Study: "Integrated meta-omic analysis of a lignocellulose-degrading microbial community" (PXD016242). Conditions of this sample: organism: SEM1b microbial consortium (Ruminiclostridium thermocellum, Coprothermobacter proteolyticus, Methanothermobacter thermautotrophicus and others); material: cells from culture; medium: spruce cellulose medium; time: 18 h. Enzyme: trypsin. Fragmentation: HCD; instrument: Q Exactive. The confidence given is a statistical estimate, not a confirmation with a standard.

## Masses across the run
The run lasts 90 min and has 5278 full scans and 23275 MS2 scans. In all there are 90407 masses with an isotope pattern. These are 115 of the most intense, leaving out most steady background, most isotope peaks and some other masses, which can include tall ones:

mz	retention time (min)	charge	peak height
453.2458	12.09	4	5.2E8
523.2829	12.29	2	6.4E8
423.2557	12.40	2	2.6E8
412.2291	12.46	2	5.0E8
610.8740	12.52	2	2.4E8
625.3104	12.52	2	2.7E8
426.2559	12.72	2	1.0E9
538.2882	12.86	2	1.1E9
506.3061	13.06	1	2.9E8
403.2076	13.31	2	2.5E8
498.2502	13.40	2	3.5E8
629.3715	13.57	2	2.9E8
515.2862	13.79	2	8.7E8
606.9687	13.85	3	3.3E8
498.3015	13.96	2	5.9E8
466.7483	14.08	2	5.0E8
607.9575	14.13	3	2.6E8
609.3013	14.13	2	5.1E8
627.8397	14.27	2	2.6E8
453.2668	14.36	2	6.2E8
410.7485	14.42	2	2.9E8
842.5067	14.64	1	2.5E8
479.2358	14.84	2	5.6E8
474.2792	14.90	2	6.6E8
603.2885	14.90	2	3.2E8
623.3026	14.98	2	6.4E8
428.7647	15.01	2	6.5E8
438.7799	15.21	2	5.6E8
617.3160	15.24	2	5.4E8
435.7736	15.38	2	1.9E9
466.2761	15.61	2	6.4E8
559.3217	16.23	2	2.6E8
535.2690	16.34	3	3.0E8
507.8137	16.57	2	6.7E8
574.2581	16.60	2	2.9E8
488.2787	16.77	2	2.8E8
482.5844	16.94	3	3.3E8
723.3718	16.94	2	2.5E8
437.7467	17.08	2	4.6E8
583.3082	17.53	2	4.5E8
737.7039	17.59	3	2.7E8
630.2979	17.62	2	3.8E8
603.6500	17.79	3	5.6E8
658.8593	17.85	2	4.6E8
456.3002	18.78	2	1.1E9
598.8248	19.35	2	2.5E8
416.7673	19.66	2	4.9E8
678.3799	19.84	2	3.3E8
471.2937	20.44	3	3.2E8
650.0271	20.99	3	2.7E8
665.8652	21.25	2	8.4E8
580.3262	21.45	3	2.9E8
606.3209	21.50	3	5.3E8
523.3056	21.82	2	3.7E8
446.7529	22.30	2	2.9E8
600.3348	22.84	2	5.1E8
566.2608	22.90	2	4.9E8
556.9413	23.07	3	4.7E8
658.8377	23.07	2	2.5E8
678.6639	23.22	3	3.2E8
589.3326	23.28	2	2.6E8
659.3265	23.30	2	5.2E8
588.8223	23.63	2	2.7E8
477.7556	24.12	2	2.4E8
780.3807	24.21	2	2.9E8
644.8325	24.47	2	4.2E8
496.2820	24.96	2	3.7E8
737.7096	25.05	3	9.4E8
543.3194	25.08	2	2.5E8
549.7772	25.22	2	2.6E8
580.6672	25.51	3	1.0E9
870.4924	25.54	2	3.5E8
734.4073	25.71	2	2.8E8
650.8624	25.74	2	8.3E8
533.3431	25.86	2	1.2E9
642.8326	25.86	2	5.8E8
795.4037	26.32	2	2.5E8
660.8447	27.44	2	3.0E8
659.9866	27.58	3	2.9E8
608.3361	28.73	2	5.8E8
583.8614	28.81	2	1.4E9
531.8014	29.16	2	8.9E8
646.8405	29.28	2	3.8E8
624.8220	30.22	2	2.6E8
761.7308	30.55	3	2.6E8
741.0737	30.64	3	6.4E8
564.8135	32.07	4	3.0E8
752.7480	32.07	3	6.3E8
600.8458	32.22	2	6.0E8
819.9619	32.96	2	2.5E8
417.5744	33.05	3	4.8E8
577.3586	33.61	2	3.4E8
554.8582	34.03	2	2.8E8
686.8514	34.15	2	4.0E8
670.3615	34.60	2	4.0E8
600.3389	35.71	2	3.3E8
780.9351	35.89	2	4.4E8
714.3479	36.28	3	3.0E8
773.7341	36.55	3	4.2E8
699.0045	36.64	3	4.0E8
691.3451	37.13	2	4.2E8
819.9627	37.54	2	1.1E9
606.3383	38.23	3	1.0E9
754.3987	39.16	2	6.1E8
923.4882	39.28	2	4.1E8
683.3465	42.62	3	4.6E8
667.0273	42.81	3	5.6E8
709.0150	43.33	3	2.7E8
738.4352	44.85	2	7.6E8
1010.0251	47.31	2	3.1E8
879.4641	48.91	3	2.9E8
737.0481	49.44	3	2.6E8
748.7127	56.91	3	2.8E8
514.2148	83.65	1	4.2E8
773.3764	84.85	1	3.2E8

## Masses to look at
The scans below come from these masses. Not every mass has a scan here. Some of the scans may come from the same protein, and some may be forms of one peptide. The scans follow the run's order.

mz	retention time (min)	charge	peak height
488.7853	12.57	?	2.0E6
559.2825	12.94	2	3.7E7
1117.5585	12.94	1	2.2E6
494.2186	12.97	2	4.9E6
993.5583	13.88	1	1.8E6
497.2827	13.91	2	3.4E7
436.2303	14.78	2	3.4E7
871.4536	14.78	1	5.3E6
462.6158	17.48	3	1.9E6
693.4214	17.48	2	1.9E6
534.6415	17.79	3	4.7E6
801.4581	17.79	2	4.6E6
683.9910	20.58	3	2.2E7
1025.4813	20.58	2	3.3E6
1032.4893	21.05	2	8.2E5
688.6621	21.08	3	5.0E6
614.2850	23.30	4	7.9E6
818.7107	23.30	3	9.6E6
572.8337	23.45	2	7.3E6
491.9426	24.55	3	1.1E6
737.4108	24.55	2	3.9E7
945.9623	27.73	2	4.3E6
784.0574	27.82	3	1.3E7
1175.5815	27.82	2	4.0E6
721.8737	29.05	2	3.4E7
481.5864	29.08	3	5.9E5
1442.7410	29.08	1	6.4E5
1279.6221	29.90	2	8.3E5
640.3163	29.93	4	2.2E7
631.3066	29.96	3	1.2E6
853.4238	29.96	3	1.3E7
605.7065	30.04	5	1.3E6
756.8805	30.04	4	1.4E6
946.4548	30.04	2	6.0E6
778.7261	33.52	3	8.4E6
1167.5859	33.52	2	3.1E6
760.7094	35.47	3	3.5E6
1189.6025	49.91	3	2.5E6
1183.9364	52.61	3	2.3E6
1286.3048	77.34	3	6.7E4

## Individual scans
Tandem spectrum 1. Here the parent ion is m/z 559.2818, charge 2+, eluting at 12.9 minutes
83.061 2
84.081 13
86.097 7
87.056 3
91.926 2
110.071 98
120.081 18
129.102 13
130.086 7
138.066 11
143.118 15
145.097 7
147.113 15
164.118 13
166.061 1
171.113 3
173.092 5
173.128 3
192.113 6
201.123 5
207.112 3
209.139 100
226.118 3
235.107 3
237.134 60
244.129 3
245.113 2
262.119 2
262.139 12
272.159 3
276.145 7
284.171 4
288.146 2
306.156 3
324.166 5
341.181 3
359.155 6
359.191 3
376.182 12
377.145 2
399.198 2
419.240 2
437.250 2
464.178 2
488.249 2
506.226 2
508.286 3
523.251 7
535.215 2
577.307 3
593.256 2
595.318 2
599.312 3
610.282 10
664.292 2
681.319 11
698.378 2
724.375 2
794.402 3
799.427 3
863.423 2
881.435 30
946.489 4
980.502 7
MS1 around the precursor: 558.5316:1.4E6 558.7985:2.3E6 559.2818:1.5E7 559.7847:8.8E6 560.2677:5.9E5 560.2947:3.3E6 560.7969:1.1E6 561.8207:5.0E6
Match: HVSIASFNDK 90%
Protein: Aminotransferase (Cthe_0755, A3DDG1, Acetivibrio thermocellus)
Peak assignments: 147.113 y1, 262.139 y2, 376.182 y3, 523.251 y4, 610.282 y5, 681.319 y6, 794.402 y7, 881.435 y8, 980.502 y9, 237.134 b2, 324.166 b3, 437.250 b4, 508.286 b5, 595.318 b6, 129.102 y1-H2O, 130.086 y1-NH3, 244.129 y2-H2O, 245.113 y2-NH3, 359.155 y3-NH3, 506.226 y4-NH3, 593.256 y5-NH3, 664.292 y6-NH3, 863.423 y8-H2O, 306.156 b3-H2O, 419.240 b4-H2O, 577.307 b6-H2O, 724.375 b7-H2O, 209.139 a2, 173.128 int SI-CO, 201.123 int SI, 207.112 int SF-CO, 235.107 int SF, 262.119 int FN, 272.159 int SIA, 359.191 int SIAS, 377.145 int FND, 464.178 int SFND, 84.081 K-NH3 immonium, 86.097 L/I immonium, 87.056 N immonium, 110.071 H immonium, 120.081 F immonium
Further peaks fit a co-eluting peptide: TAFTVTVDHK (2+, m/z 559.79): 173.092 b2, 284.171 y2, 399.198 y3, 599.312 y5, 698.378 y6, 799.427 y7

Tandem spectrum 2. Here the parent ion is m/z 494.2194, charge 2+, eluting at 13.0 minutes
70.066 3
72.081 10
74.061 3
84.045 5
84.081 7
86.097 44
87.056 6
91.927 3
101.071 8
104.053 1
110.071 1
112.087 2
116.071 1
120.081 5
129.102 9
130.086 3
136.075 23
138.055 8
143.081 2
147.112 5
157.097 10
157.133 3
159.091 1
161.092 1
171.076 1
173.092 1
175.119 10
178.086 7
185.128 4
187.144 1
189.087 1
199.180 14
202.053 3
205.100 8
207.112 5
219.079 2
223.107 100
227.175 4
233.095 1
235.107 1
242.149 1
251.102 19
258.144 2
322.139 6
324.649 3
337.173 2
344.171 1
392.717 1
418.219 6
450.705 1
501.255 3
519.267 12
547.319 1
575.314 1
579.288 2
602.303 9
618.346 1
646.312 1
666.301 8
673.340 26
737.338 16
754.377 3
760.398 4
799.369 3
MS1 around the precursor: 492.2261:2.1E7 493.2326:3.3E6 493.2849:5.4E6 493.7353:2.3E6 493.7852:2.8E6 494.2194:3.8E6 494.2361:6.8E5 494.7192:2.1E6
Match: SYAM[+15.9949]TGWR 99%
Protein: Aminotransferase (Cthe_0755, A3DDG1, Acetivibrio thermocellus)
Peak assignments: 175.119 y1, 418.219 y3, 519.267 y4, 666.301 y5, 737.338 y6, 450.705 y7 2+, 251.102 b2, 322.139 b3, 344.171 y2-NH3, 501.255 y4-H2O, 602.303 y5-CH4SO, 324.649 y5-H2O 2+, 673.340 y6-CH4SO, 223.107 a2, 207.112 int YA-CO, 219.079 int AM[+15.9949], 235.107 int YA, 74.061 T immonium, 104.053 M immonium, 112.087 R-NH3 immonium, 136.075 Y immonium, 159.091 W immonium

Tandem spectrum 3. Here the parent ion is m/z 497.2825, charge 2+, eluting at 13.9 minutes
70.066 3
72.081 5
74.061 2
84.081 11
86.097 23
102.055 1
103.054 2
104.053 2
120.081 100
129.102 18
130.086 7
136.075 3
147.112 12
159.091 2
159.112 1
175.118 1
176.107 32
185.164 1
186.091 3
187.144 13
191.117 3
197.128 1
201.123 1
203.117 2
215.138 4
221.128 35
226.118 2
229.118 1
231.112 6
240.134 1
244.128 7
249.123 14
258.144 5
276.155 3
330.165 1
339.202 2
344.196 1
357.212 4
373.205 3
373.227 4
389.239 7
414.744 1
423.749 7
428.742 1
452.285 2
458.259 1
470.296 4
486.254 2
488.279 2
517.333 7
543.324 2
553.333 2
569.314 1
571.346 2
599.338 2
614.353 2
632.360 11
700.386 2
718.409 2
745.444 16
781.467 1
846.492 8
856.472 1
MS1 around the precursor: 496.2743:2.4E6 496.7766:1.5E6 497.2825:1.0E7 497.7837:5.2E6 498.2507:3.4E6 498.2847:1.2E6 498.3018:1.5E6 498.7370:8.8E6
Match: FTIDKLEK 99%
Protein: Aminotransferase (Cthe_0755, A3DDG1, Acetivibrio thermocellus)
Peak assignments: 147.112 y1, 276.155 y2, 389.239 y3, 517.333 y4, 632.360 y5, 745.444 y6, 373.227 y6 2+, 846.492 y7, 423.749 y7 2+, 249.123 b2, 718.409 b6, 129.102 y1-H2O, 130.086 y1-NH3, 258.144 y2-H2O, 614.353 y5-H2O, 414.744 y7-H2O 2+, 231.112 b2-H2O, 344.196 b3-H2O, 221.128 a2, 488.279 prec-H2O 2+, 187.144 int TI-CO, 197.128 int TI-H2O, 201.123 int ID-CO, 215.138 int TI, 229.118 int ID, 244.128 int DK, 330.165 int TID, 357.212 int IDK, 458.259 int TIDK, 470.296 int IDKL, 486.254 int DKLE, 74.061 T immonium, 84.081 K-NH3 immonium, 86.097 L/I immonium, 102.055 E immonium, 120.081 F immonium

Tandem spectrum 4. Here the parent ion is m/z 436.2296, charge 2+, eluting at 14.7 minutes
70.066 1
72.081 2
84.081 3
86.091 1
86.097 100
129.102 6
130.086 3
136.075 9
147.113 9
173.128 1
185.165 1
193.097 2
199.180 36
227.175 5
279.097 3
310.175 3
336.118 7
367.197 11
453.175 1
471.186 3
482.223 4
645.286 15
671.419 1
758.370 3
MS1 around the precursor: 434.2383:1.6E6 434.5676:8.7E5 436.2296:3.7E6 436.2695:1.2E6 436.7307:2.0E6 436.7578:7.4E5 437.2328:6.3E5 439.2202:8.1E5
Match: LIYDGYK 99%
Protein: Aminotransferase (Cthe_0755, A3DDG1, Acetivibrio thermocellus)
Peak assignments: 147.113 y1, 310.175 y2, 367.197 y3, 482.223 y4, 645.286 y5, 758.370 y6, 227.175 b2, 129.102 y1-H2O, 130.086 y1-NH3, 199.180 a2, 279.097 int YD, 336.118 int YDG, 84.081 K-NH3 immonium, 86.097 L/I immonium, 136.075 Y immonium

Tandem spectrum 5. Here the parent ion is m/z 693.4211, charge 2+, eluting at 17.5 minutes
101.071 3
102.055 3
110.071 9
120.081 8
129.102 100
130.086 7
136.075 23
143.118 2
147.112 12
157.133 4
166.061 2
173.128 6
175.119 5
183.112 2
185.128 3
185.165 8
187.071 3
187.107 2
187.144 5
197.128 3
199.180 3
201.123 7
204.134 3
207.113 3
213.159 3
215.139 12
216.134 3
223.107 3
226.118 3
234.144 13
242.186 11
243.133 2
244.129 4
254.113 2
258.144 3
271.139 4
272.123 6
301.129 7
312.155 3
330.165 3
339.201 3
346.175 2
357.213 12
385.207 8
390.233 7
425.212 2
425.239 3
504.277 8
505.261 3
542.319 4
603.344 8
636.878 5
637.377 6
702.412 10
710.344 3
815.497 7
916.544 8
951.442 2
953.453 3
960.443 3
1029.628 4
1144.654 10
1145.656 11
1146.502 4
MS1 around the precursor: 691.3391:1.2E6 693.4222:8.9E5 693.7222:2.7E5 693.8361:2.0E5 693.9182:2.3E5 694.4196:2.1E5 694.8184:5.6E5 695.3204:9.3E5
Match: IKDLTIVVNGVSK 99%
Protein: Aminotransferase (Cthe_0755, A3DDG1, Acetivibrio thermocellus)
Peak assignments: 147.112 y1, 234.144 y2, 390.233 y4, 504.277 y5, 603.344 y6, 702.412 y7, 815.497 y8, 916.544 y9, 1029.628 y10, 1144.654 y11, 636.878 y12 2+, 242.186 b2, 357.213 b3, 129.102 y1-H2O, 130.086 y1-NH3, 216.134 y2-H2O, 339.201 b3-H2O, 226.118 int GVS-H2O, 244.129 int GVS, 271.139 int VNG, 312.155 int DLT-H2O, 330.165 int DLT, 637.377 y12 2+ isotope, 1145.656 y11 isotope

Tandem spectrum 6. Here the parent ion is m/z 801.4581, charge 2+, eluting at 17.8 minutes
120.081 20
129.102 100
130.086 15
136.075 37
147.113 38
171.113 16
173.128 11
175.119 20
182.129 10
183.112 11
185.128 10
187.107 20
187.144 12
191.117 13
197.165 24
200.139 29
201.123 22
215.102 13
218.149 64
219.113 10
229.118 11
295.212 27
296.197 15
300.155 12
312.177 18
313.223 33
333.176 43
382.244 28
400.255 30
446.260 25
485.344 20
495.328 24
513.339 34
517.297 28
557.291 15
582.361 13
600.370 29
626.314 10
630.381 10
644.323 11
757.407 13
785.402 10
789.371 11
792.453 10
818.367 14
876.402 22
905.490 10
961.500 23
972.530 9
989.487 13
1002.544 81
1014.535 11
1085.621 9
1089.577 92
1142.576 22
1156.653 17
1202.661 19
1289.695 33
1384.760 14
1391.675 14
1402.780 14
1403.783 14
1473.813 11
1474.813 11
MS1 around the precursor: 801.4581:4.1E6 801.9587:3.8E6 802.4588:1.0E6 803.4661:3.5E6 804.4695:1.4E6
Match: KALSISPSSTLAIDAK 99%
Protein: Aminotransferase (Cthe_0755, A3DDG1, Acetivibrio thermocellus)
Peak assignments: 147.113 y1, 218.149 y2, 333.176 y3, 446.260 y4, 517.297 y5, 630.381 y6, 905.490 y9, 1002.544 y10, 1089.577 y11, 1202.661 y12, 1289.695 y13, 1402.780 y14, 1473.813 y15, 200.139 b2, 313.223 b3, 400.255 b4, 513.339 b5, 600.370 b6, 972.530 b10, 1085.621 b11, 1156.653 b12, 1384.760 b14, 129.102 y1-H2O, 130.086 y1-NH3, 201.123 y2-NH3, 182.129 b2-H2O, 183.112 b2-NH3, 295.212 b3-H2O, 296.197 b3-NH3, 382.244 b4-H2O, 495.328 b5-H2O, 582.361 b6-H2O, 485.344 a5, 792.453 prec-H2O 2+, 185.128 int AL, 229.118 int ID, 300.155 int AID, 557.291 int PSSTLA, 1403.783 y14 isotope, 1474.813 y15 isotope

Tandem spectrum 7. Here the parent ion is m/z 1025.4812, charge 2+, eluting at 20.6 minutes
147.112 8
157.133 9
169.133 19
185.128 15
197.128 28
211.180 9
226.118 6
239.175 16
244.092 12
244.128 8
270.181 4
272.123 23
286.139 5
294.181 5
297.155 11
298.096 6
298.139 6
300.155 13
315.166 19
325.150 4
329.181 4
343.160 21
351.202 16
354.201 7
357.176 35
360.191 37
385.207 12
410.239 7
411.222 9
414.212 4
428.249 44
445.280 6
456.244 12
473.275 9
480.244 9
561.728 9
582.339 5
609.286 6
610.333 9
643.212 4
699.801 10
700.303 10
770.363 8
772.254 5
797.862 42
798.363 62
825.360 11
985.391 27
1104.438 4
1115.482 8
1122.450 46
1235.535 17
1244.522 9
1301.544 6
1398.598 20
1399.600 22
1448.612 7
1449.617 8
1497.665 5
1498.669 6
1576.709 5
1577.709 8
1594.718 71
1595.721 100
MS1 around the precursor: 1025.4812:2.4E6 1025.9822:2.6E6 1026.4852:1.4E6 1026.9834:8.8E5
Match: LADGVPVYIHC[+57.0215]SEEEGFK 99%
Protein: Aminotransferase (Cthe_0755, A3DDG1, Acetivibrio thermocellus)
Peak assignments: 147.112 y1, 294.181 y2, 351.202 y3, 480.244 y4, 609.286 y5, 825.360 y7, 985.391 y8, 1122.450 y9, 561.728 y9 2+, 1235.535 y10, 1398.598 y11, 699.801 y11 2+, 1497.665 y12, 1594.718 y13, 797.862 y13 2+, 185.128 b2, 300.155 b3, 357.176 b4, 456.244 b5, 1104.438 y9-H2O, 1576.709 y13-H2O, 157.133 a2, 329.181 a4, 428.249 a5, 244.092 int ADG, 272.123 int DGV, 343.160 int ADGV, 360.191 int PVY, 414.212 int YIH, 473.275 int PVYI, 610.333 int PVYIH, 770.363 int PVYIHC[+57.0215], 700.303 y11 2+ isotope, 798.363 y13 2+ isotope, 1399.600 y11 isotope, 1498.669 y12 isotope, 1577.709 y13-H2O isotope, 1595.721 y13 isotope

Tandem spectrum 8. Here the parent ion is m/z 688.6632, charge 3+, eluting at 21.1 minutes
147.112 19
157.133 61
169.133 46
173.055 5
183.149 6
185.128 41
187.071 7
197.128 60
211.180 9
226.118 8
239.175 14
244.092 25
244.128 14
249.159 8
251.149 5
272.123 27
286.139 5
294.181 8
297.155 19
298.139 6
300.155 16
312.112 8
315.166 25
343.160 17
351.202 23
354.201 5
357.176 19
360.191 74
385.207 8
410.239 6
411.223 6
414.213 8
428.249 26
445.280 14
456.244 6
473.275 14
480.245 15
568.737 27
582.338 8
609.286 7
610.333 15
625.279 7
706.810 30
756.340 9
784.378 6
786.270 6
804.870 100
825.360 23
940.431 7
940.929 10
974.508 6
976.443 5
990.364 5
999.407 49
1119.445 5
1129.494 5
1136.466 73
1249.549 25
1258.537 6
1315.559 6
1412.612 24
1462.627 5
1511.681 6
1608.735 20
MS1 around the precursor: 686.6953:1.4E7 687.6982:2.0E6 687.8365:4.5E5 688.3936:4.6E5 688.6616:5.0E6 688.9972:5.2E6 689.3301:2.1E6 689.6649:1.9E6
Against scan 7, the neutral mass is about 14.02 Da heavier. The peaks in common include scan 7's b4, b5, y1, y2, y3, y4, y5 and y7. Moved by the same mass, divided by the ion's charge: that scan's y8 to 999.407, y9 to 1136.466, y9 2+ to 568.737, y10 to 1249.549, y11 to 1412.612.
Match: LADGVPVYIHC[+71.0371]SEEEGFK 90%
Protein: Aminotransferase (Cthe_0755, A3DDG1, Acetivibrio thermocellus)
Peak assignments: 147.112 y1, 294.181 y2, 351.202 y3, 480.245 y4, 609.286 y5, 825.360 y7, 999.407 y8, 1136.466 y9, 568.737 y9 2+, 1249.549 y10, 625.279 y10 2+, 1412.612 y11, 706.810 y11 2+, 1511.681 y12, 756.340 y12 2+, 1608.735 y13, 804.870 y13 2+, 940.431 y16 2+, 185.128 b2, 300.155 b3, 357.176 b4, 456.244 b5, 1119.445 y9-NH3, 157.133 a2, 428.249 a5, 169.133 int VP-CO, 173.055 int DG, 187.071 int AD, 197.128 int VP, 244.092 int ADG, 251.149 int IH, 272.123 int DGV, 312.112 int HC[+71.0371], 343.160 int ADGV, 360.191 int PVY, 414.213 int YIH, 473.275 int PVYI, 610.333 int PVYIH, 784.378 int PVYIHC[+71.0371], 940.929 y16 2+ isotope

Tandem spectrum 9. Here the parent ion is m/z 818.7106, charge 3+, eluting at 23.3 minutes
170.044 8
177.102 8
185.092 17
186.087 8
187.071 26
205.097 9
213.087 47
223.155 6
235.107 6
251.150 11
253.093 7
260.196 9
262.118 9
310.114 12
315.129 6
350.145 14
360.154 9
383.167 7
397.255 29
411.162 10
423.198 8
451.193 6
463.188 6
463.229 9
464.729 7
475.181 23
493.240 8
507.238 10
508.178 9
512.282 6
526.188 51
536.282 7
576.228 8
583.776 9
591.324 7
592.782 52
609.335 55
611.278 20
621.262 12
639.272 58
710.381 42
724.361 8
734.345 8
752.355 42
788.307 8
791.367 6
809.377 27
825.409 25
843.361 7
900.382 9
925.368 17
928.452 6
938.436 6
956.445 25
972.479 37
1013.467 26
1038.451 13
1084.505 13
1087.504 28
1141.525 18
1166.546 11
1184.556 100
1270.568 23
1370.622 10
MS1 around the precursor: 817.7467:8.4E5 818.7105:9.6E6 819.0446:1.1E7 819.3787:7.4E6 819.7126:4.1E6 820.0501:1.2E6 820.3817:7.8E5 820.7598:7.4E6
Match: SEGIDIIGFGAGEPDFDTPDHIK, carrying an aluminium ion in place of three protons (+23.958 Da) at an undetermined site 90%
Protein: Aminotransferase (Cthe_0755, A3DDG1, Acetivibrio thermocellus)
Peak assignments: 260.196 y2, 397.255 y3, 512.282 y4, 609.335 y5, 710.381 y6, 825.409 y7, 972.479 y8, 1087.504 y9, 1184.556 y10, 592.782 y10 2+, 1370.622 y12, 591.324 y5-H2O, 1166.546 y10-H2O, 583.776 y10-H2O 2+, 177.102 int GF-CO, 185.092 int PD-CO, 186.087 int GAG, 187.071 int EG, 205.097 int GF, 213.087 int PD, 223.155 int HI-CO, 251.150 int HI, 253.093 int DH, 262.118 int GFG, 315.129 int GAGE, 350.145 int PDH, 360.154 int PDF, 451.193 int TPDH, 463.229 int PDHI, 475.181 int PDFD, 576.228 int PDFDT

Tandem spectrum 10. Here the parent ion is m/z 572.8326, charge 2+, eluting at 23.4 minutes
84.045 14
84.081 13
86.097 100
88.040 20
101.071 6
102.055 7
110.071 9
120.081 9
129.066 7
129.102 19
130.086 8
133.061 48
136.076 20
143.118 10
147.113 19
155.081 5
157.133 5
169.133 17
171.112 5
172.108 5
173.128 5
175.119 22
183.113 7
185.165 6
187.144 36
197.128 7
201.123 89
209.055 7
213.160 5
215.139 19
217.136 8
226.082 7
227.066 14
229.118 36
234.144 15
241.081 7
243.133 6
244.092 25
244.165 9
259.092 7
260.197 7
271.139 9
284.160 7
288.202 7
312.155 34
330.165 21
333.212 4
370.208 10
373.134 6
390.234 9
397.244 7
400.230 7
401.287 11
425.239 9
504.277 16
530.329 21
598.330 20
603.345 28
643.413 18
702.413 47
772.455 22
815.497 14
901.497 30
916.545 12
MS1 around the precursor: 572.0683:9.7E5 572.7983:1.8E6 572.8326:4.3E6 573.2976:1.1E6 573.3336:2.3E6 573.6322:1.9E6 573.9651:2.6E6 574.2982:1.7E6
Compared with scan 5, the neutral mass is about 241.18 Da lighter. Shared peaks include scan 5's y1, y2, y4, y5, y6, y7, y8 and y9.
Match: DLTIVVNGVSK 99%
Protein: Aminotransferase (Cthe_0755, A3DDG1, Acetivibrio thermocellus)
Peak assignments: 147.113 y1, 234.144 y2, 333.212 y3, 390.234 y4, 504.277 y5, 603.345 y6, 702.413 y7, 815.497 y8, 916.545 y9, 229.118 b2, 330.165 b3, 129.102 y1-H2O, 130.086 y1-NH3, 312.155 b3-H2O, 425.239 b4-H2O, 88.040 a1, 201.123 a2, 185.165 int IV-CO, 187.144 int LT-CO, 197.128 int LT-H2O, 213.160 int IV, 215.139 int LT, 271.139 int VNG, 370.208 int VVNG, 84.081 K-NH3 immonium, 86.097 L/I immonium

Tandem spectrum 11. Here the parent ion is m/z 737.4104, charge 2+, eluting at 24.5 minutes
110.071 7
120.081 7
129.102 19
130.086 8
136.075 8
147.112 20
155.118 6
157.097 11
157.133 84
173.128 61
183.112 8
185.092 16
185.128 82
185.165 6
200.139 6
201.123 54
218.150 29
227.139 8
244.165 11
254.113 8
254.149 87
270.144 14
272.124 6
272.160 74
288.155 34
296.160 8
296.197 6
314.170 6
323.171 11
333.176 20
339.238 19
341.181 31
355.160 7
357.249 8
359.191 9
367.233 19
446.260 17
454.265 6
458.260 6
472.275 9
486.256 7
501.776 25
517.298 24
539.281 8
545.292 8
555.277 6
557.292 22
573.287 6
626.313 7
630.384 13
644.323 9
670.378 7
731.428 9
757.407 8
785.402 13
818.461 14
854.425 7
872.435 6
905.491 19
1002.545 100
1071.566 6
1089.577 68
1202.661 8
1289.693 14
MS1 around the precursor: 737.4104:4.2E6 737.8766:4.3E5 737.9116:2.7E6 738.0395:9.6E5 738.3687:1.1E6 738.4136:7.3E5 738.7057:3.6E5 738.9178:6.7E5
Compared with scan 6, this peptide measures about 128.10 Da lighter. The peaks in common include scan 6's y4, y5, y6, y9, y10, y11, y12 and y13. Moved by the same mass: that scan's b3 to 185.128 (b2 here), b4 to 272.160 (b3 here), b6 to 472.275 (b5 here).
Match: ALSISPSSTLAIDAK 99%
Protein: Aminotransferase (Cthe_0755, A3DDG1, Acetivibrio thermocellus)
Peak assignments: 147.112 y1, 218.150 y2, 333.176 y3, 446.260 y4, 517.298 y5, 630.384 y6, 731.428 y7, 818.461 y8, 905.491 y9, 1002.545 y10, 501.776 y10 2+, 1089.577 y11, 545.292 y11 2+, 1202.661 y12, 1289.693 y13, 185.128 b2, 272.160 b3, 472.275 b5, 129.102 y1-H2O, 130.086 y1-NH3, 200.139 y2-H2O, 201.123 y2-NH3, 1071.566 y11-H2O, 254.149 b3-H2O, 367.233 b4-H2O, 454.265 b5-H2O, 157.133 a2, 244.165 a3, 157.097 int SP-CO, 185.092 int SP, 254.113 int SPS-H2O, 270.144 int SIS-H2O, 272.124 int SPS, 288.155 int SIS, 486.256 int PSSTL, 557.292 int PSSTLA

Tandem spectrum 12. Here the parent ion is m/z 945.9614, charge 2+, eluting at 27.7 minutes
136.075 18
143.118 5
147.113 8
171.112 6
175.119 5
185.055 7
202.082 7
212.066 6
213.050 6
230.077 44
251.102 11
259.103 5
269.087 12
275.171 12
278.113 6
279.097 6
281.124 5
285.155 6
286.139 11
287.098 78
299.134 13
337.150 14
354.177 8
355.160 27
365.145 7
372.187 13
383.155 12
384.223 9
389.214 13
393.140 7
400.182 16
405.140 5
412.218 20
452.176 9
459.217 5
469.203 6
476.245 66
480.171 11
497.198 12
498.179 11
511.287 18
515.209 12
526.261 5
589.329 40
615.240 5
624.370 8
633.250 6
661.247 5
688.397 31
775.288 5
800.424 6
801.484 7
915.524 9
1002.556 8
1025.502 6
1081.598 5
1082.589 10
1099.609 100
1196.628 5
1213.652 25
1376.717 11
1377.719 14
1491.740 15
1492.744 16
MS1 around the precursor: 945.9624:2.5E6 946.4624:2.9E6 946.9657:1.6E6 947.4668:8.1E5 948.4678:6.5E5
Match: DNGLDYNPSNIVISNGAK 99%
Protein: Aminotransferase (Cthe_0755, A3DDG1, Acetivibrio thermocellus)
Peak assignments: 147.113 y1, 275.171 y3, 389.214 y4, 476.245 y5, 589.329 y6, 688.397 y7, 801.484 y8, 915.524 y9, 1002.556 y10, 1099.609 y11, 1213.652 y12, 1376.717 y13, 1491.740 y14, 230.077 b2, 287.098 b3, 400.182 b4, 515.209 b5, 372.187 y4-NH3, 459.217 y5-NH3, 1081.598 y11-H2O, 1082.589 y11-NH3, 1196.628 y12-NH3, 212.066 b2-H2O, 213.050 b2-NH3, 269.087 b3-H2O, 383.155 b4-NH3, 497.198 b5-H2O, 498.179 b5-NH3, 661.247 b6-NH3, 775.288 b7-NH3, 202.082 a2, 259.103 a3, 143.118 int GL-CO, 171.112 int GL, 251.102 int DY-CO, 278.113 int YN, 279.097 int DY, 281.124 int NPS-H2O, 285.155 int NGL, 286.139 int GLD, 299.134 int NPS, 393.140 int DYN, 412.218 int PSNI, 511.287 int PSNIV, 624.370 int PSNIVI, 136.075 Y immonium, 1377.719 y13 isotope, 1492.744 y14 isotope

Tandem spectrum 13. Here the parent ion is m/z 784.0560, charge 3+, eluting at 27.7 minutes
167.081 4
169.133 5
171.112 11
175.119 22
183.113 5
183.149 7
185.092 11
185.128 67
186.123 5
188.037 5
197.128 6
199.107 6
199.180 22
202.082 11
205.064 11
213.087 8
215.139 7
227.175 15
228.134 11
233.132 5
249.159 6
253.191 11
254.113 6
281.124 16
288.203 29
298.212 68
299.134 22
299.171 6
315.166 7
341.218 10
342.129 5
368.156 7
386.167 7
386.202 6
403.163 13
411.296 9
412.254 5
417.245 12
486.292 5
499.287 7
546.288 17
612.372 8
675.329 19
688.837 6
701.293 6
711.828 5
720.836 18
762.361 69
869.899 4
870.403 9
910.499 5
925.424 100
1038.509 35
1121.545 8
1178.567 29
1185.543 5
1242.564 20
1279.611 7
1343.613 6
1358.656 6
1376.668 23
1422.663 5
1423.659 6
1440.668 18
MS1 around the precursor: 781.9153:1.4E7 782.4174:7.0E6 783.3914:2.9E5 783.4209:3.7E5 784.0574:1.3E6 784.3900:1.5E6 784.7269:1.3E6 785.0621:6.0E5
Match: AIIINSPSNPTGM[+15.9949]IYSEEELR 99%
Protein: Aminotransferase (Cthe_0755, A3DDG1, Acetivibrio thermocellus)
Peak assignments: 175.119 y1, 288.203 y2, 417.245 y3, 546.288 y4, 675.329 y5, 762.361 y6, 925.424 y7, 1038.509 y8, 1185.543 y9, 1242.564 y10, 1343.613 y11, 1440.668 y12, 720.836 y12 2+, 869.899 y15 2+, 185.128 b2, 298.212 b3, 411.296 b4, 612.372 b6, 910.499 b9, 1121.545 y9-CH4SO, 1178.567 y10-CH4SO, 1279.611 y11-CH4SO, 1376.668 y12-CH4SO, 1422.663 y12-H2O, 688.837 y12-CH4SO 2+, 711.828 y12-H2O 2+, 167.081 int SP-H2O, 171.112 int PT-CO, 185.092 int SP, 199.107 int PT, 199.180 int II-CO, 202.082 int NS, 205.064 int GM[+15.9949], 227.175 int II, 228.134 int IN, 281.124 int NSP-H2O, 299.134 int NSP, 315.166 int INS, 341.218 int IIN, 386.167 int NSPS, 403.163 int PTGM[+15.9949], 870.403 y15 2+ isotope, 1423.659 y12-H2O isotope

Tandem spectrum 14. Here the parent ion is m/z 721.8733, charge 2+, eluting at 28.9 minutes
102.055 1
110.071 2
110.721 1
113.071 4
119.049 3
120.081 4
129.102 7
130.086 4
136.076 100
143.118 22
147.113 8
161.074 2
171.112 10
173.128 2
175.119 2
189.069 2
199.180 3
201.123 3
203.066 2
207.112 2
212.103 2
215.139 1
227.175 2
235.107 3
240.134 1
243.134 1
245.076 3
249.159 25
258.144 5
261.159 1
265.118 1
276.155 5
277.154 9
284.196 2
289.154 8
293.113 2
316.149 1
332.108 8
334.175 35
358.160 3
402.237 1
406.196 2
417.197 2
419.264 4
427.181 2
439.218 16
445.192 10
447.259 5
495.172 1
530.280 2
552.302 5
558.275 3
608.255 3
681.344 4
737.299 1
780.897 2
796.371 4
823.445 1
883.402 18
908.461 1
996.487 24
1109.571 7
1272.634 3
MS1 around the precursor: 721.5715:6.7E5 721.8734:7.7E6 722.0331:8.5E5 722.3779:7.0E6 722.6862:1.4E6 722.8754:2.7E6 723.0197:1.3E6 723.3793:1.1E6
Match: GIYIISDEIYEK 99%
Protein: Aminotransferase (Cthe_0755, A3DDG1, Acetivibrio thermocellus)
Peak assignments: 147.113 y1, 276.155 y2, 439.218 y3, 552.302 y4, 681.344 y5, 796.371 y6, 883.402 y7, 996.487 y8, 1109.571 y9, 1272.634 y10, 171.112 b2, 334.175 b3, 447.259 b4, 129.102 y1-H2O, 130.086 y1-NH3, 258.144 y2-H2O, 143.118 a2, 419.264 a4, 173.128 int IS-CO, 199.180 int II-CO, 201.123 int IS, 203.066 int SD, 215.139 int EI-CO, 227.175 int II, 243.134 int EI, 245.076 int DE, 249.159 int IY-CO, 265.118 int YE-CO, 277.154 int IY, 293.113 int YE, 316.149 int ISD, 332.108 int SDE, 358.160 int DEI, 406.196 int EIY, 445.192 int ISDE, 102.055 E immonium, 136.076 Y immonium

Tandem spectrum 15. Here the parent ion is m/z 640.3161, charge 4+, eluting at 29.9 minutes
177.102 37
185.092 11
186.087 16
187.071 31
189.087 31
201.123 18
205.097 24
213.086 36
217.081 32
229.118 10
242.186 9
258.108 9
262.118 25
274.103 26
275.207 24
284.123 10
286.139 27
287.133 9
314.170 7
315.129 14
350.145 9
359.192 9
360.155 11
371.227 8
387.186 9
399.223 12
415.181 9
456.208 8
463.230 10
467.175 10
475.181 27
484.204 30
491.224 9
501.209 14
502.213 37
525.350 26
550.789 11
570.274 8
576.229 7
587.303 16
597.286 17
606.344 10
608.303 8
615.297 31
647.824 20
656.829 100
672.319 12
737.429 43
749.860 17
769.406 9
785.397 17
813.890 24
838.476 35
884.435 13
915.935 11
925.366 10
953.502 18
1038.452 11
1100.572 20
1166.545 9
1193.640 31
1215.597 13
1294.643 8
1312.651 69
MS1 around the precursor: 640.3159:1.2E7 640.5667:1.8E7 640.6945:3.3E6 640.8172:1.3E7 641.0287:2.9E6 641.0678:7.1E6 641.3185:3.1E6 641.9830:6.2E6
Match: SEGIDIIGFGAGEPDFDTPDHIKK 99%
Protein: Aminotransferase (Cthe_0755, A3DDG1, Acetivibrio thermocellus)
Peak assignments: 275.207 y2, 525.350 y4, 737.429 y6, 838.476 y7, 953.502 y8, 1100.572 y9, 550.789 y9 2+, 1215.597 y10, 608.303 y10 2+, 1312.651 y11, 656.829 y11 2+, 749.860 y13 2+, 813.890 y15 2+, 915.935 y17 2+, 217.081 b2, 274.103 b3, 387.186 b4, 502.213 b5, 615.297 b6, 785.397 b8, 1294.643 y11-H2O, 647.824 y11-H2O 2+, 484.204 b5-H2O, 597.286 b6-H2O, 189.087 a2, 359.192 a4, 587.303 a6, 177.102 int GF-CO, 185.092 int PD-CO, 186.087 int GAG, 187.071 int EG, 201.123 int ID-CO, 205.097 int GF, 213.086 int PD, 229.118 int ID, 242.186 int IK, 258.108 int AGE, 262.118 int GFG, 284.123 int GEP, 286.139 int GID, 315.129 int GAGE, 350.145 int PDH, 360.155 int PDF, 399.223 int GIDI, 415.181 int EGID, 463.230 int PDHI, 475.181 int PDFD, 576.229 int PDFDT

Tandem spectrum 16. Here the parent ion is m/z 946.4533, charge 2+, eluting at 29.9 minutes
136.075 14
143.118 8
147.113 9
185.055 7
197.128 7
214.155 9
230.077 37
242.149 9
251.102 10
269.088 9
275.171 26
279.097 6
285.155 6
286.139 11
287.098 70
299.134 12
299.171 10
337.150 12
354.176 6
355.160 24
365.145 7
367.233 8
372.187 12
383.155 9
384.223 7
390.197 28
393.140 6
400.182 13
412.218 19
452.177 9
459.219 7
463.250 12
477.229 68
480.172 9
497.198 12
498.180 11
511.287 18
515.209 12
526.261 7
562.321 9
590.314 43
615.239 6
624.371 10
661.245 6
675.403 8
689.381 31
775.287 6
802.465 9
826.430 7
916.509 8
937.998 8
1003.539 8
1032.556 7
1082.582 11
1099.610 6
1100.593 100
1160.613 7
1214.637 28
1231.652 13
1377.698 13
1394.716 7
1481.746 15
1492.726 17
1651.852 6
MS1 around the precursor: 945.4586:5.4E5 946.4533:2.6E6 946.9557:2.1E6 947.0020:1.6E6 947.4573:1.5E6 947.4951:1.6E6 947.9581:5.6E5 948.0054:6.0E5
Against scan 12, the neutral mass is about 0.98 Da heavier. Recurring here: that scan's b2, b3, b4, b5, y1 and y3. Moved by the same mass: scan 12's y4 to 390.197, y5 to 477.229, y6 to 590.314, y7 to 689.381, y8 to 802.465.
Match: DNGLDYNPSNIVISN[+0.9840]GAK 99%
Protein: Aminotransferase (Cthe_0755, A3DDG1, Acetivibrio thermocellus)
Peak assignments: 147.113 y1, 275.171 y3, 390.197 y4, 477.229 y5, 590.314 y6, 689.381 y7, 802.465 y8, 916.509 y9, 1003.539 y10, 1100.593 y11, 1214.637 y12, 1377.698 y13, 1492.726 y14, 230.077 b2, 287.098 b3, 400.182 b4, 515.209 b5, 372.187 y4-H2O, 459.219 y5-H2O, 1082.582 y11-H2O, 269.088 b3-H2O, 383.155 b4-NH3, 497.198 b5-H2O, 498.180 b5-NH3, 661.245 b6-NH3, 775.287 b7-NH3, 251.102 int DY-CO, 279.097 int DY, 285.155 int NGL, 286.139 int GLD, 299.134 int NPS, 393.140 int DYN, 412.218 int PSNI, 511.287 int PSNIV, 624.371 int PSNIVI, 136.075 Y immonium

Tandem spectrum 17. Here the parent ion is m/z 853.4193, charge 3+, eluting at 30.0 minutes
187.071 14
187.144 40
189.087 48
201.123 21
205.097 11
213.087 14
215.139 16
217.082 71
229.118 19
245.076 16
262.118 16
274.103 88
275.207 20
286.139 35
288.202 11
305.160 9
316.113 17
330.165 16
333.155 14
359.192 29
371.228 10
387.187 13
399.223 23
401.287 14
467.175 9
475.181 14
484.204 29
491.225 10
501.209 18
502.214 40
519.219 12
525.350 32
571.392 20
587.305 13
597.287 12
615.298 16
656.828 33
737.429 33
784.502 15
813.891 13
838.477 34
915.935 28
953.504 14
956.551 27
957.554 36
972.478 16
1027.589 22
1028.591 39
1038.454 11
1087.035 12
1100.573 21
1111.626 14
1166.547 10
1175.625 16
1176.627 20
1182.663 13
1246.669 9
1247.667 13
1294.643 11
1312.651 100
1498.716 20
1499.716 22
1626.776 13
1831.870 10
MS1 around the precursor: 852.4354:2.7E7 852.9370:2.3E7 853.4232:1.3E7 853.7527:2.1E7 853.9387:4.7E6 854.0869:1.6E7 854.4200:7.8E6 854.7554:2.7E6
Same neutral mass as scan 15, in a different charge state and at about the same time. The peaks in common include that scan's y6, y7, y8, y9, y11, y11 2+, y15 2+ and y17 2+.
Match: SEGIDIIGFGAGEPDFDTPDHIKK 99%
Protein: Aminotransferase (Cthe_0755, A3DDG1, Acetivibrio thermocellus)
Peak assignments: 275.207 y2, 525.350 y4, 737.429 y6, 838.477 y7, 953.504 y8, 1100.573 y9, 1312.651 y11, 656.828 y11 2+, 1498.716 y13, 1626.776 y15, 813.891 y15 2+, 915.935 y17 2+, 972.478 y18 2+, 217.082 b2, 274.103 b3, 387.187 b4, 502.214 b5, 615.298 b6, 1294.643 y11-H2O, 484.204 b5-H2O, 597.287 b6-H2O, 189.087 a2, 359.192 a4, 587.305 a6, 187.071 int EG, 201.123 int ID-CO, 205.097 int GF, 213.087 int PD, 229.118 int ID, 262.118 int GFG, 286.139 int GID, 333.155 int GFGA, 399.223 int GIDI, 475.181 int PDFD, 1499.716 y13 isotope
Further peaks fit a co-eluting peptide: TLDEAM[+15.9949]AGDNVGLLLR (2+, m/z 852.43): 215.139 b2, 288.202 y2, 330.165 b3, 401.287 y3, 571.392 y5, 784.502 y7, 956.551 y9, 1027.589 y10

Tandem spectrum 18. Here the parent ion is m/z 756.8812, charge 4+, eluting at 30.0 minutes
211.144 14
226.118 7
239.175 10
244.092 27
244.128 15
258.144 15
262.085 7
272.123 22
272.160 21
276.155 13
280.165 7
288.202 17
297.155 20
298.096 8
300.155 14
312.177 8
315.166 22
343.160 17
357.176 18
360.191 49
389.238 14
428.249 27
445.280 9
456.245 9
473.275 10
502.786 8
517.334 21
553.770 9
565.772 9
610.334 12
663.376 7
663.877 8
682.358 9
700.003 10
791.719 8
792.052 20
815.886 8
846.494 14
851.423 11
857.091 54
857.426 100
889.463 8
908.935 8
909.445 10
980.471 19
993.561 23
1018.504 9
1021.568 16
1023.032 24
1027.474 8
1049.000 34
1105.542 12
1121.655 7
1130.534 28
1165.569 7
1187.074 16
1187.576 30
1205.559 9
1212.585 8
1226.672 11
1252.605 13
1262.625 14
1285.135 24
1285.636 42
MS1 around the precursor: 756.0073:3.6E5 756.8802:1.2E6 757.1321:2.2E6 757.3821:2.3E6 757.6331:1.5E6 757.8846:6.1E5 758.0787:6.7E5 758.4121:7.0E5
Relative to scan 7, the neutral mass is about 974.55 Da heavier. Shared peaks include scan 7's b3, b4 and b5. Shifted by that mass, divided by the ion's charge: scan 7's y1 to 1121.655 (y9 here), y9 2+ to 1049.000 (y17 2+ here), y11 2+ to 1187.074 (y19 2+ here), y13 2+ to 1285.135 (y21 2+ here).
Match: LADGVPVYIHC[+57.0215]SEEEGFKFTIDKLEK 99%
Protein: Aminotransferase (Cthe_0755, A3DDG1, Acetivibrio thermocellus)
Peak assignments: 276.155 y2, 389.238 y3, 517.334 y4, 846.494 y7, 993.561 y8, 1121.655 y9, 663.376 y11 2+, 980.471 y16 2+, 1049.000 y17 2+, 1105.542 y18 2+, 1187.074 y19 2+, 791.719 y19 3+, 1285.135 y21 2+, 857.091 y21 3+, 300.155 b3, 357.176 b4, 456.245 b5, 258.144 y2-H2O, 272.160 a3, 428.249 a5, 244.092 int ADG, 272.123 int DGV, 343.160 int ADGV, 360.191 int PVY, 473.275 int PVYI, 610.334 int PVYIH, 663.877 y11 2+ isotope, 792.052 y19 3+ isotope, 857.426 y21 3+ isotope, 1187.576 y19 2+ isotope, 1285.636 y21 2+ isotope

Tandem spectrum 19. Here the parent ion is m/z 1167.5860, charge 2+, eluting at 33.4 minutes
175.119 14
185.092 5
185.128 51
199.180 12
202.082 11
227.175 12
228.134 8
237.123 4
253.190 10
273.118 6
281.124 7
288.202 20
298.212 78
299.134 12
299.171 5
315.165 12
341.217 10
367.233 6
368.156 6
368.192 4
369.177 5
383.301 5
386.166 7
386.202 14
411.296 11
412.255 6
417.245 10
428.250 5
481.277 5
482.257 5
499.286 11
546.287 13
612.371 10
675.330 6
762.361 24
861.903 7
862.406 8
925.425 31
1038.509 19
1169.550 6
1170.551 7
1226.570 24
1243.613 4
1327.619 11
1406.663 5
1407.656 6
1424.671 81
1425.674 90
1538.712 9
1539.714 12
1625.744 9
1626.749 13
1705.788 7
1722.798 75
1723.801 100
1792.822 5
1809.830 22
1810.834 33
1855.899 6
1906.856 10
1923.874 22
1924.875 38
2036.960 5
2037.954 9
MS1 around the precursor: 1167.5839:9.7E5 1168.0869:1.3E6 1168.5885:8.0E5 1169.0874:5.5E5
Compared with scan 13, this peptide measures about 15.99 Da lighter. The peaks in common include scan 13's y1, y2, y3, y4, y5, y6, y7 and y8. Moved by the same mass, divided by the ion's charge: scan 13's y9 to 1169.550, y10 to 1226.570, y11 to 1327.619, y12 to 1424.671, y15 2+ to 861.903.
Match: AIIINSPSNPTGMIYSEEELR 99%
Protein: Aminotransferase (Cthe_0755, A3DDG1, Acetivibrio thermocellus)
Peak assignments: 175.119 y1, 288.202 y2, 417.245 y3, 546.287 y4, 675.330 y5, 762.361 y6, 925.425 y7, 1038.509 y8, 1169.550 y9, 1226.570 y10, 1327.619 y11, 1424.671 y12, 1538.712 y13, 1625.744 y14, 1722.798 y15, 861.903 y15 2+, 1809.830 y16, 1923.874 y17, 2036.960 y18, 185.128 b2, 298.212 b3, 411.296 b4, 612.371 b6, 1406.663 y12-H2O, 1407.656 y12-NH3, 1906.856 y17-NH3, 383.301 a4, 185.092 int SP, 199.180 int II-CO, 202.082 int NS, 227.175 int II, 228.134 int IN, 281.124 int NSP-H2O, 299.134 int NSP, 315.165 int INS, 341.217 int IIN, 386.166 int NSPS, 428.250 int IINS, 862.406 y15 2+ isotope, 1170.551 y9 isotope, 1425.674 y12 isotope, 1539.714 y13 isotope, 1626.749 y14 isotope, 1723.801 y15 isotope, 1810.834 y16 isotope, 1924.875 y17 isotope, 2037.954 y18 isotope

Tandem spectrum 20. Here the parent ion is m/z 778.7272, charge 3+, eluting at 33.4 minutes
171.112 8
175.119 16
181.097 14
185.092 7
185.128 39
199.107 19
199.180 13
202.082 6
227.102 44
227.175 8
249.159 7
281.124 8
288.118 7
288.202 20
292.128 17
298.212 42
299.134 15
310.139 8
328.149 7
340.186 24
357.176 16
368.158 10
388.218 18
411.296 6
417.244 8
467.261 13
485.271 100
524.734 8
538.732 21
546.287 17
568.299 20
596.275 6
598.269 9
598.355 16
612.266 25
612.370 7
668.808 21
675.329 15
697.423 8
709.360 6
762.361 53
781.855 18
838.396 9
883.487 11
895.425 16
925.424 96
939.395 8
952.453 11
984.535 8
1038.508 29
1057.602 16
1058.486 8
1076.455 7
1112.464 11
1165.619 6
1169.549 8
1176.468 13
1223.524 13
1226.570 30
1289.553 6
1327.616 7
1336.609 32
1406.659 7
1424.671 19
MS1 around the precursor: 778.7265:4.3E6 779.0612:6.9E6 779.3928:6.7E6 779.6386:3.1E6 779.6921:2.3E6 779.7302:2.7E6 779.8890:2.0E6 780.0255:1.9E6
The same neutral mass as scan 19, at another charge and at about the same time. The peaks in common include scan 19's y5, y6, y7, y8, y9, y10, y11 and y12.
Match: AIIINSPSNPTGMIYSEEELR 99%
Protein: Aminotransferase (Cthe_0755, A3DDG1, Acetivibrio thermocellus)
Peak assignments: 175.119 y1, 288.202 y2, 417.244 y3, 546.287 y4, 675.329 y5, 762.361 y6, 925.424 y7, 1038.508 y8, 1169.549 y9, 1226.570 y10, 1327.616 y11, 1424.671 y12, 185.128 b2, 298.212 b3, 411.296 b4, 612.370 b6, 1165.619 b12, 1406.659 y12-H2O, 281.124 int NSP-H2O, 299.134 int NSP
Further peaks fit a co-eluting peptide: C[+57.0215]GLHVQEDHFIPEIIDPETGEVLPPGSK (4+, m/z 779.14): 388.218 y4, 485.271 y5, 598.355 y6, 697.423 y7, 883.487 y9, 939.395 b8, 984.535 y10, 1076.455 b9, 1223.524 b10, 1336.609 b11

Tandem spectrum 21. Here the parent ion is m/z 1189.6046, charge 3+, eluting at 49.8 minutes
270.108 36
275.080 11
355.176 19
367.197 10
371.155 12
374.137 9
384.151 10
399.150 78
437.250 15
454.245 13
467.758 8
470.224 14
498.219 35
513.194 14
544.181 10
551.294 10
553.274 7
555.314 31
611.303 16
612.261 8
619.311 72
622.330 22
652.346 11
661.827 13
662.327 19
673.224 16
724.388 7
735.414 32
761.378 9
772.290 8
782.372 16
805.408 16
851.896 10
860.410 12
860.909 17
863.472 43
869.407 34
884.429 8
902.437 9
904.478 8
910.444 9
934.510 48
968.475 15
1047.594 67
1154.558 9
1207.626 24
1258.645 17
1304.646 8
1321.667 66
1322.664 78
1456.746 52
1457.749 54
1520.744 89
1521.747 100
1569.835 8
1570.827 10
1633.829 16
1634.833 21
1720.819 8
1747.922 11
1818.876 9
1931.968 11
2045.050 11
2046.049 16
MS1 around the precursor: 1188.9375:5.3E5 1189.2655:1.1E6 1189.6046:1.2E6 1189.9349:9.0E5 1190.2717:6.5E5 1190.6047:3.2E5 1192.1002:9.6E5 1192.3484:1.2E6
Match: HSLVNALQAIC[+57.0215]NPGDEVIIPTPAWVSYPEM[+15.9949]VK as its M+2 isotope 98%
Protein: Aminotransferase (Cthe_0755, A3DDG1, Acetivibrio thermocellus)
Peak assignments: 619.311 y5, 782.372 y6, 869.407 y7, 968.475 y8, 1154.558 y9, 661.827 y11 2+, 1520.744 y13, 1633.829 y14, 437.250 b4, 551.294 b5, 622.330 b6, 735.414 b7, 863.472 b8, 934.510 b9, 467.758 b9 2+, 1047.594 b10, 1207.626 b11, 1321.667 b12, 860.410 b16 2+, 1818.876 b17, 1931.968 b18, 2045.050 b19, 555.314 y5-CH4SO, 805.408 y7-CH4SO, 904.478 y8-CH4SO, 1258.645 y11-CH4SO, 1456.746 y13-CH4SO, 1569.835 y14-CH4SO, 1304.646 b12-NH3, 851.896 b16-NH3 2+, 270.108 int PGD, 275.080 int C[+57.0215]N, 355.176 int PAW, 367.197 int PTPA, 374.137 int PEM[+15.9949], 384.151 int NPGD, 399.150 int PGDE, 454.245 int PAWV, 498.219 int PGDEV, 553.274 int PTPAW, 611.303 int PGDEVI, 652.346 int PTPAWV, 662.327 y11 2+ isotope, 860.909 b16 2+ isotope, 1322.664 b12 isotope, 1457.749 y13-CH4SO isotope, 1521.747 y13 isotope, 1570.827 y14-CH4SO isotope, 1634.833 y14 isotope, 2046.049 b19 isotope

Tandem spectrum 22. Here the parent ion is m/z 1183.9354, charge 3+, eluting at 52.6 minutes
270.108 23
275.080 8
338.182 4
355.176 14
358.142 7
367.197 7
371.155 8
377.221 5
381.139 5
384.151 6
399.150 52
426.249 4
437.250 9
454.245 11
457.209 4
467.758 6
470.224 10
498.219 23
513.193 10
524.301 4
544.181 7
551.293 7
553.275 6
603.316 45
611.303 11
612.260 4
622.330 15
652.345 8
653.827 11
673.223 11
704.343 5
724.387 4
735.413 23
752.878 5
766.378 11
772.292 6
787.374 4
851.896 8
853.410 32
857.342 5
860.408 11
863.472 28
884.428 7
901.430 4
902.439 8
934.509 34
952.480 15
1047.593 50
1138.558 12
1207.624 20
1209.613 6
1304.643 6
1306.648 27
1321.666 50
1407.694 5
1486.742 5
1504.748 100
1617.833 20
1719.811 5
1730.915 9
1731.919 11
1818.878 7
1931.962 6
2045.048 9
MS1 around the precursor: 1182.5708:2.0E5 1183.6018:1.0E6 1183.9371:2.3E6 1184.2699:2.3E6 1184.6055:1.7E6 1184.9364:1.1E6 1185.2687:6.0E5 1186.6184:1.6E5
Match: HSLVNALQAIC[+57.0215]NPGDEVIIPTPAWVSYPEMVK as its M+1 isotope 99%
Protein: Aminotransferase (Cthe_0755, A3DDG1, Acetivibrio thermocellus)
Peak assignments: 377.221 y3, 603.316 y5, 766.378 y6, 853.410 y7, 952.480 y8, 1138.558 y9, 1306.648 y11, 653.827 y11 2+, 1407.694 y12, 1504.748 y13, 752.878 y13 2+, 1617.833 y14, 1730.915 y15, 338.182 b3, 437.250 b4, 551.293 b5, 622.330 b6, 735.413 b7, 863.472 b8, 934.509 b9, 467.758 b9 2+, 1047.593 b10, 524.301 b10 2+, 1207.624 b11, 1321.666 b12, 1719.811 b16, 860.408 b16 2+, 1818.878 b17, 1931.962 b18, 2045.048 b19, 1486.742 y13-H2O, 1304.643 b12-NH3, 787.374 b15-NH3 2+, 851.896 b16-NH3 2+, 901.430 b17-NH3 2+, 270.108 int PGD, 275.080 int C[+57.0215]N, 355.176 int PAW, 358.142 int PEM, 367.197 int PTPA, 384.151 int NPGD, 399.150 int PGDE, 454.245 int PAWV, 457.209 int PEMV, 498.219 int PGDEV, 553.275 int PTPAW, 611.303 int PGDEVI, 652.345 int PTPAWV, 704.343 int PAWVSY, 1731.919 y15 isotope

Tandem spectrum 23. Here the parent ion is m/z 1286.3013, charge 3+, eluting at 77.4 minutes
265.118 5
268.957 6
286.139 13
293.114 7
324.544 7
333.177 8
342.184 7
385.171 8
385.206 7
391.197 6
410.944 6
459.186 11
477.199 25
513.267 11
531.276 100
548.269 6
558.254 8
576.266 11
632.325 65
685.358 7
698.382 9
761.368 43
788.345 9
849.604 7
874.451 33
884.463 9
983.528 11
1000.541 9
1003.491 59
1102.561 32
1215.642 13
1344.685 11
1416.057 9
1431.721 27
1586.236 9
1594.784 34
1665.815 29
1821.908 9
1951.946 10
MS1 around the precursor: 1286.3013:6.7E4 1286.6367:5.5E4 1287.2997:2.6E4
Match: EYTTVTEVSGPLMIVEGVEGVAYSEIVEIETPTGEK as its M+1 isotope 90%
Protein: A-type ATP synthase subunit B (atpB, O27035, Methanothermobacter thermautotrophicus)
Peak assignments: 333.177 y3, 531.276 y5, 632.325 y6, 761.368 y7, 874.451 y8, 1003.491 y9, 1102.561 y10, 1215.642 y11, 1344.685 y12, 1431.721 y13, 1594.784 y14, 1665.815 y15, 1821.908 y17, 293.114 b2, 513.267 y5-H2O, 477.199 b4-H2O, 576.266 b5-H2O, 265.118 a2, 286.139 int VEG, 342.184 int PLM, 385.171 int PTGE, 385.206 int VEGV, 391.197 int GVAY

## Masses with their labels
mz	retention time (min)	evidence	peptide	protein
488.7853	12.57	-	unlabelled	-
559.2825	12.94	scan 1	HVSIASFNDK	Aminotransferase (A3DDG1)
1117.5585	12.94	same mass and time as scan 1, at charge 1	HVSIASFNDK	Aminotransferase (A3DDG1)
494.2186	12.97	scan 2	SYAM[+15.9949]TGWR	Aminotransferase (A3DDG1)
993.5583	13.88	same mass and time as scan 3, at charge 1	FTIDKLEK	Aminotransferase (A3DDG1)
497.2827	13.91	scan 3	FTIDKLEK	Aminotransferase (A3DDG1)
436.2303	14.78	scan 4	LIYDGYK	Aminotransferase (A3DDG1)
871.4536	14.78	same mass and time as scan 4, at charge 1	LIYDGYK	Aminotransferase (A3DDG1)
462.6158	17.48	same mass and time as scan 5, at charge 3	IKDLTIVVNGVSK	Aminotransferase (A3DDG1)
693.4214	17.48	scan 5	IKDLTIVVNGVSK	Aminotransferase (A3DDG1)
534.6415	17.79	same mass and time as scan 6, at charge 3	KALSISPSSTLAIDAK	Aminotransferase (A3DDG1)
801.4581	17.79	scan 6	KALSISPSSTLAIDAK	Aminotransferase (A3DDG1)
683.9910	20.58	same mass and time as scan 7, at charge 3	LADGVPVYIHC[+57.0215]SEEEGFK	Aminotransferase (A3DDG1)
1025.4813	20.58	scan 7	LADGVPVYIHC[+57.0215]SEEEGFK	Aminotransferase (A3DDG1)
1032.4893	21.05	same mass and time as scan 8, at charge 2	LADGVPVYIHC[+71.0371]SEEEGFK	Aminotransferase (A3DDG1)
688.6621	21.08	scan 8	LADGVPVYIHC[+71.0371]SEEEGFK	Aminotransferase (A3DDG1)
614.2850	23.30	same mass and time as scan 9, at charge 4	SEGIDIIGFGAGEPDFDTPDHIK with an aluminium ion in place of three protons (+23.958 Da); the site is not settled	Aminotransferase (A3DDG1)
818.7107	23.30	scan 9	SEGIDIIGFGAGEPDFDTPDHIK plus an aluminium ion in place of three protons (+23.958 Da), site not determined	Aminotransferase (A3DDG1)
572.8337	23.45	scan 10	DLTIVVNGVSK	Aminotransferase (A3DDG1)
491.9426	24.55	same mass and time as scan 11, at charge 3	ALSISPSSTLAIDAK	Aminotransferase (A3DDG1)
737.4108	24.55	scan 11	ALSISPSSTLAIDAK	Aminotransferase (A3DDG1)
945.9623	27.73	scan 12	DNGLDYNPSNIVISNGAK	Aminotransferase (A3DDG1)
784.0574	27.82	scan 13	AIIINSPSNPTGM[+15.9949]IYSEEELR	Aminotransferase (A3DDG1)
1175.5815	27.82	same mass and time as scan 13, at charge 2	AIIINSPSNPTGM[+15.9949]IYSEEELR	Aminotransferase (A3DDG1)
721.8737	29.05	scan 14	GIYIISDEIYEK	Aminotransferase (A3DDG1)
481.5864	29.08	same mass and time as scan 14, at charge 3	GIYIISDEIYEK	Aminotransferase (A3DDG1)
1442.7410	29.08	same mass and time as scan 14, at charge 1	GIYIISDEIYEK	Aminotransferase (A3DDG1)
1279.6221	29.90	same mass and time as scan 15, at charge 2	SEGIDIIGFGAGEPDFDTPDHIKK	Aminotransferase (A3DDG1)
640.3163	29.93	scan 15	SEGIDIIGFGAGEPDFDTPDHIKK	Aminotransferase (A3DDG1)
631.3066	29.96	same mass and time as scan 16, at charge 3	DNGLDYNPSNIVISN[+0.9840]GAK	Aminotransferase (A3DDG1)
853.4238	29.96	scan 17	SEGIDIIGFGAGEPDFDTPDHIKK	Aminotransferase (A3DDG1)
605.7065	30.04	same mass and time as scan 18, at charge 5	LADGVPVYIHC[+57.0215]SEEEGFKFTIDKLEK	Aminotransferase (A3DDG1)
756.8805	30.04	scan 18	LADGVPVYIHC[+57.0215]SEEEGFKFTIDKLEK	Aminotransferase (A3DDG1)
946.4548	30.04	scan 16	DNGLDYNPSNIVISN[+0.9840]GAK	Aminotransferase (A3DDG1)
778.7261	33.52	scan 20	AIIINSPSNPTGMIYSEEELR	Aminotransferase (A3DDG1)
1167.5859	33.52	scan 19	AIIINSPSNPTGMIYSEEELR	Aminotransferase (A3DDG1)
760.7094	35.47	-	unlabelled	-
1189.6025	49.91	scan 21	HSLVNALQAIC[+57.0215]NPGDEVIIPTPAWVSYPEM[+15.9949]VK as its M+2 isotope	Aminotransferase (A3DDG1)
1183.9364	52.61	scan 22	HSLVNALQAIC[+57.0215]NPGDEVIIPTPAWVSYPEMVK as its M+1 isotope	Aminotransferase (A3DDG1)
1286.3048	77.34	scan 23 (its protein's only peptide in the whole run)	EYTTVTEVSGPLMIVEGVEGVAYSEIVEIETPTGEK as its M+1 isotope	atpB (rests on one peptide)

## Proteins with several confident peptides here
- Scans 1, 2, 3, 4, 5, 6, 7, 8, 9, 10, 11, 12, 13, 14, 15, 16, 17, 18, 19, 20, 21 and 22: 16 peptides of Aminotransferase (Cthe_0755, A3DDG1, Acetivibrio thermocellus). These scans cover residues 6-21, 27-50, 83-158, 166-186 and 196-245 of its 395 residues.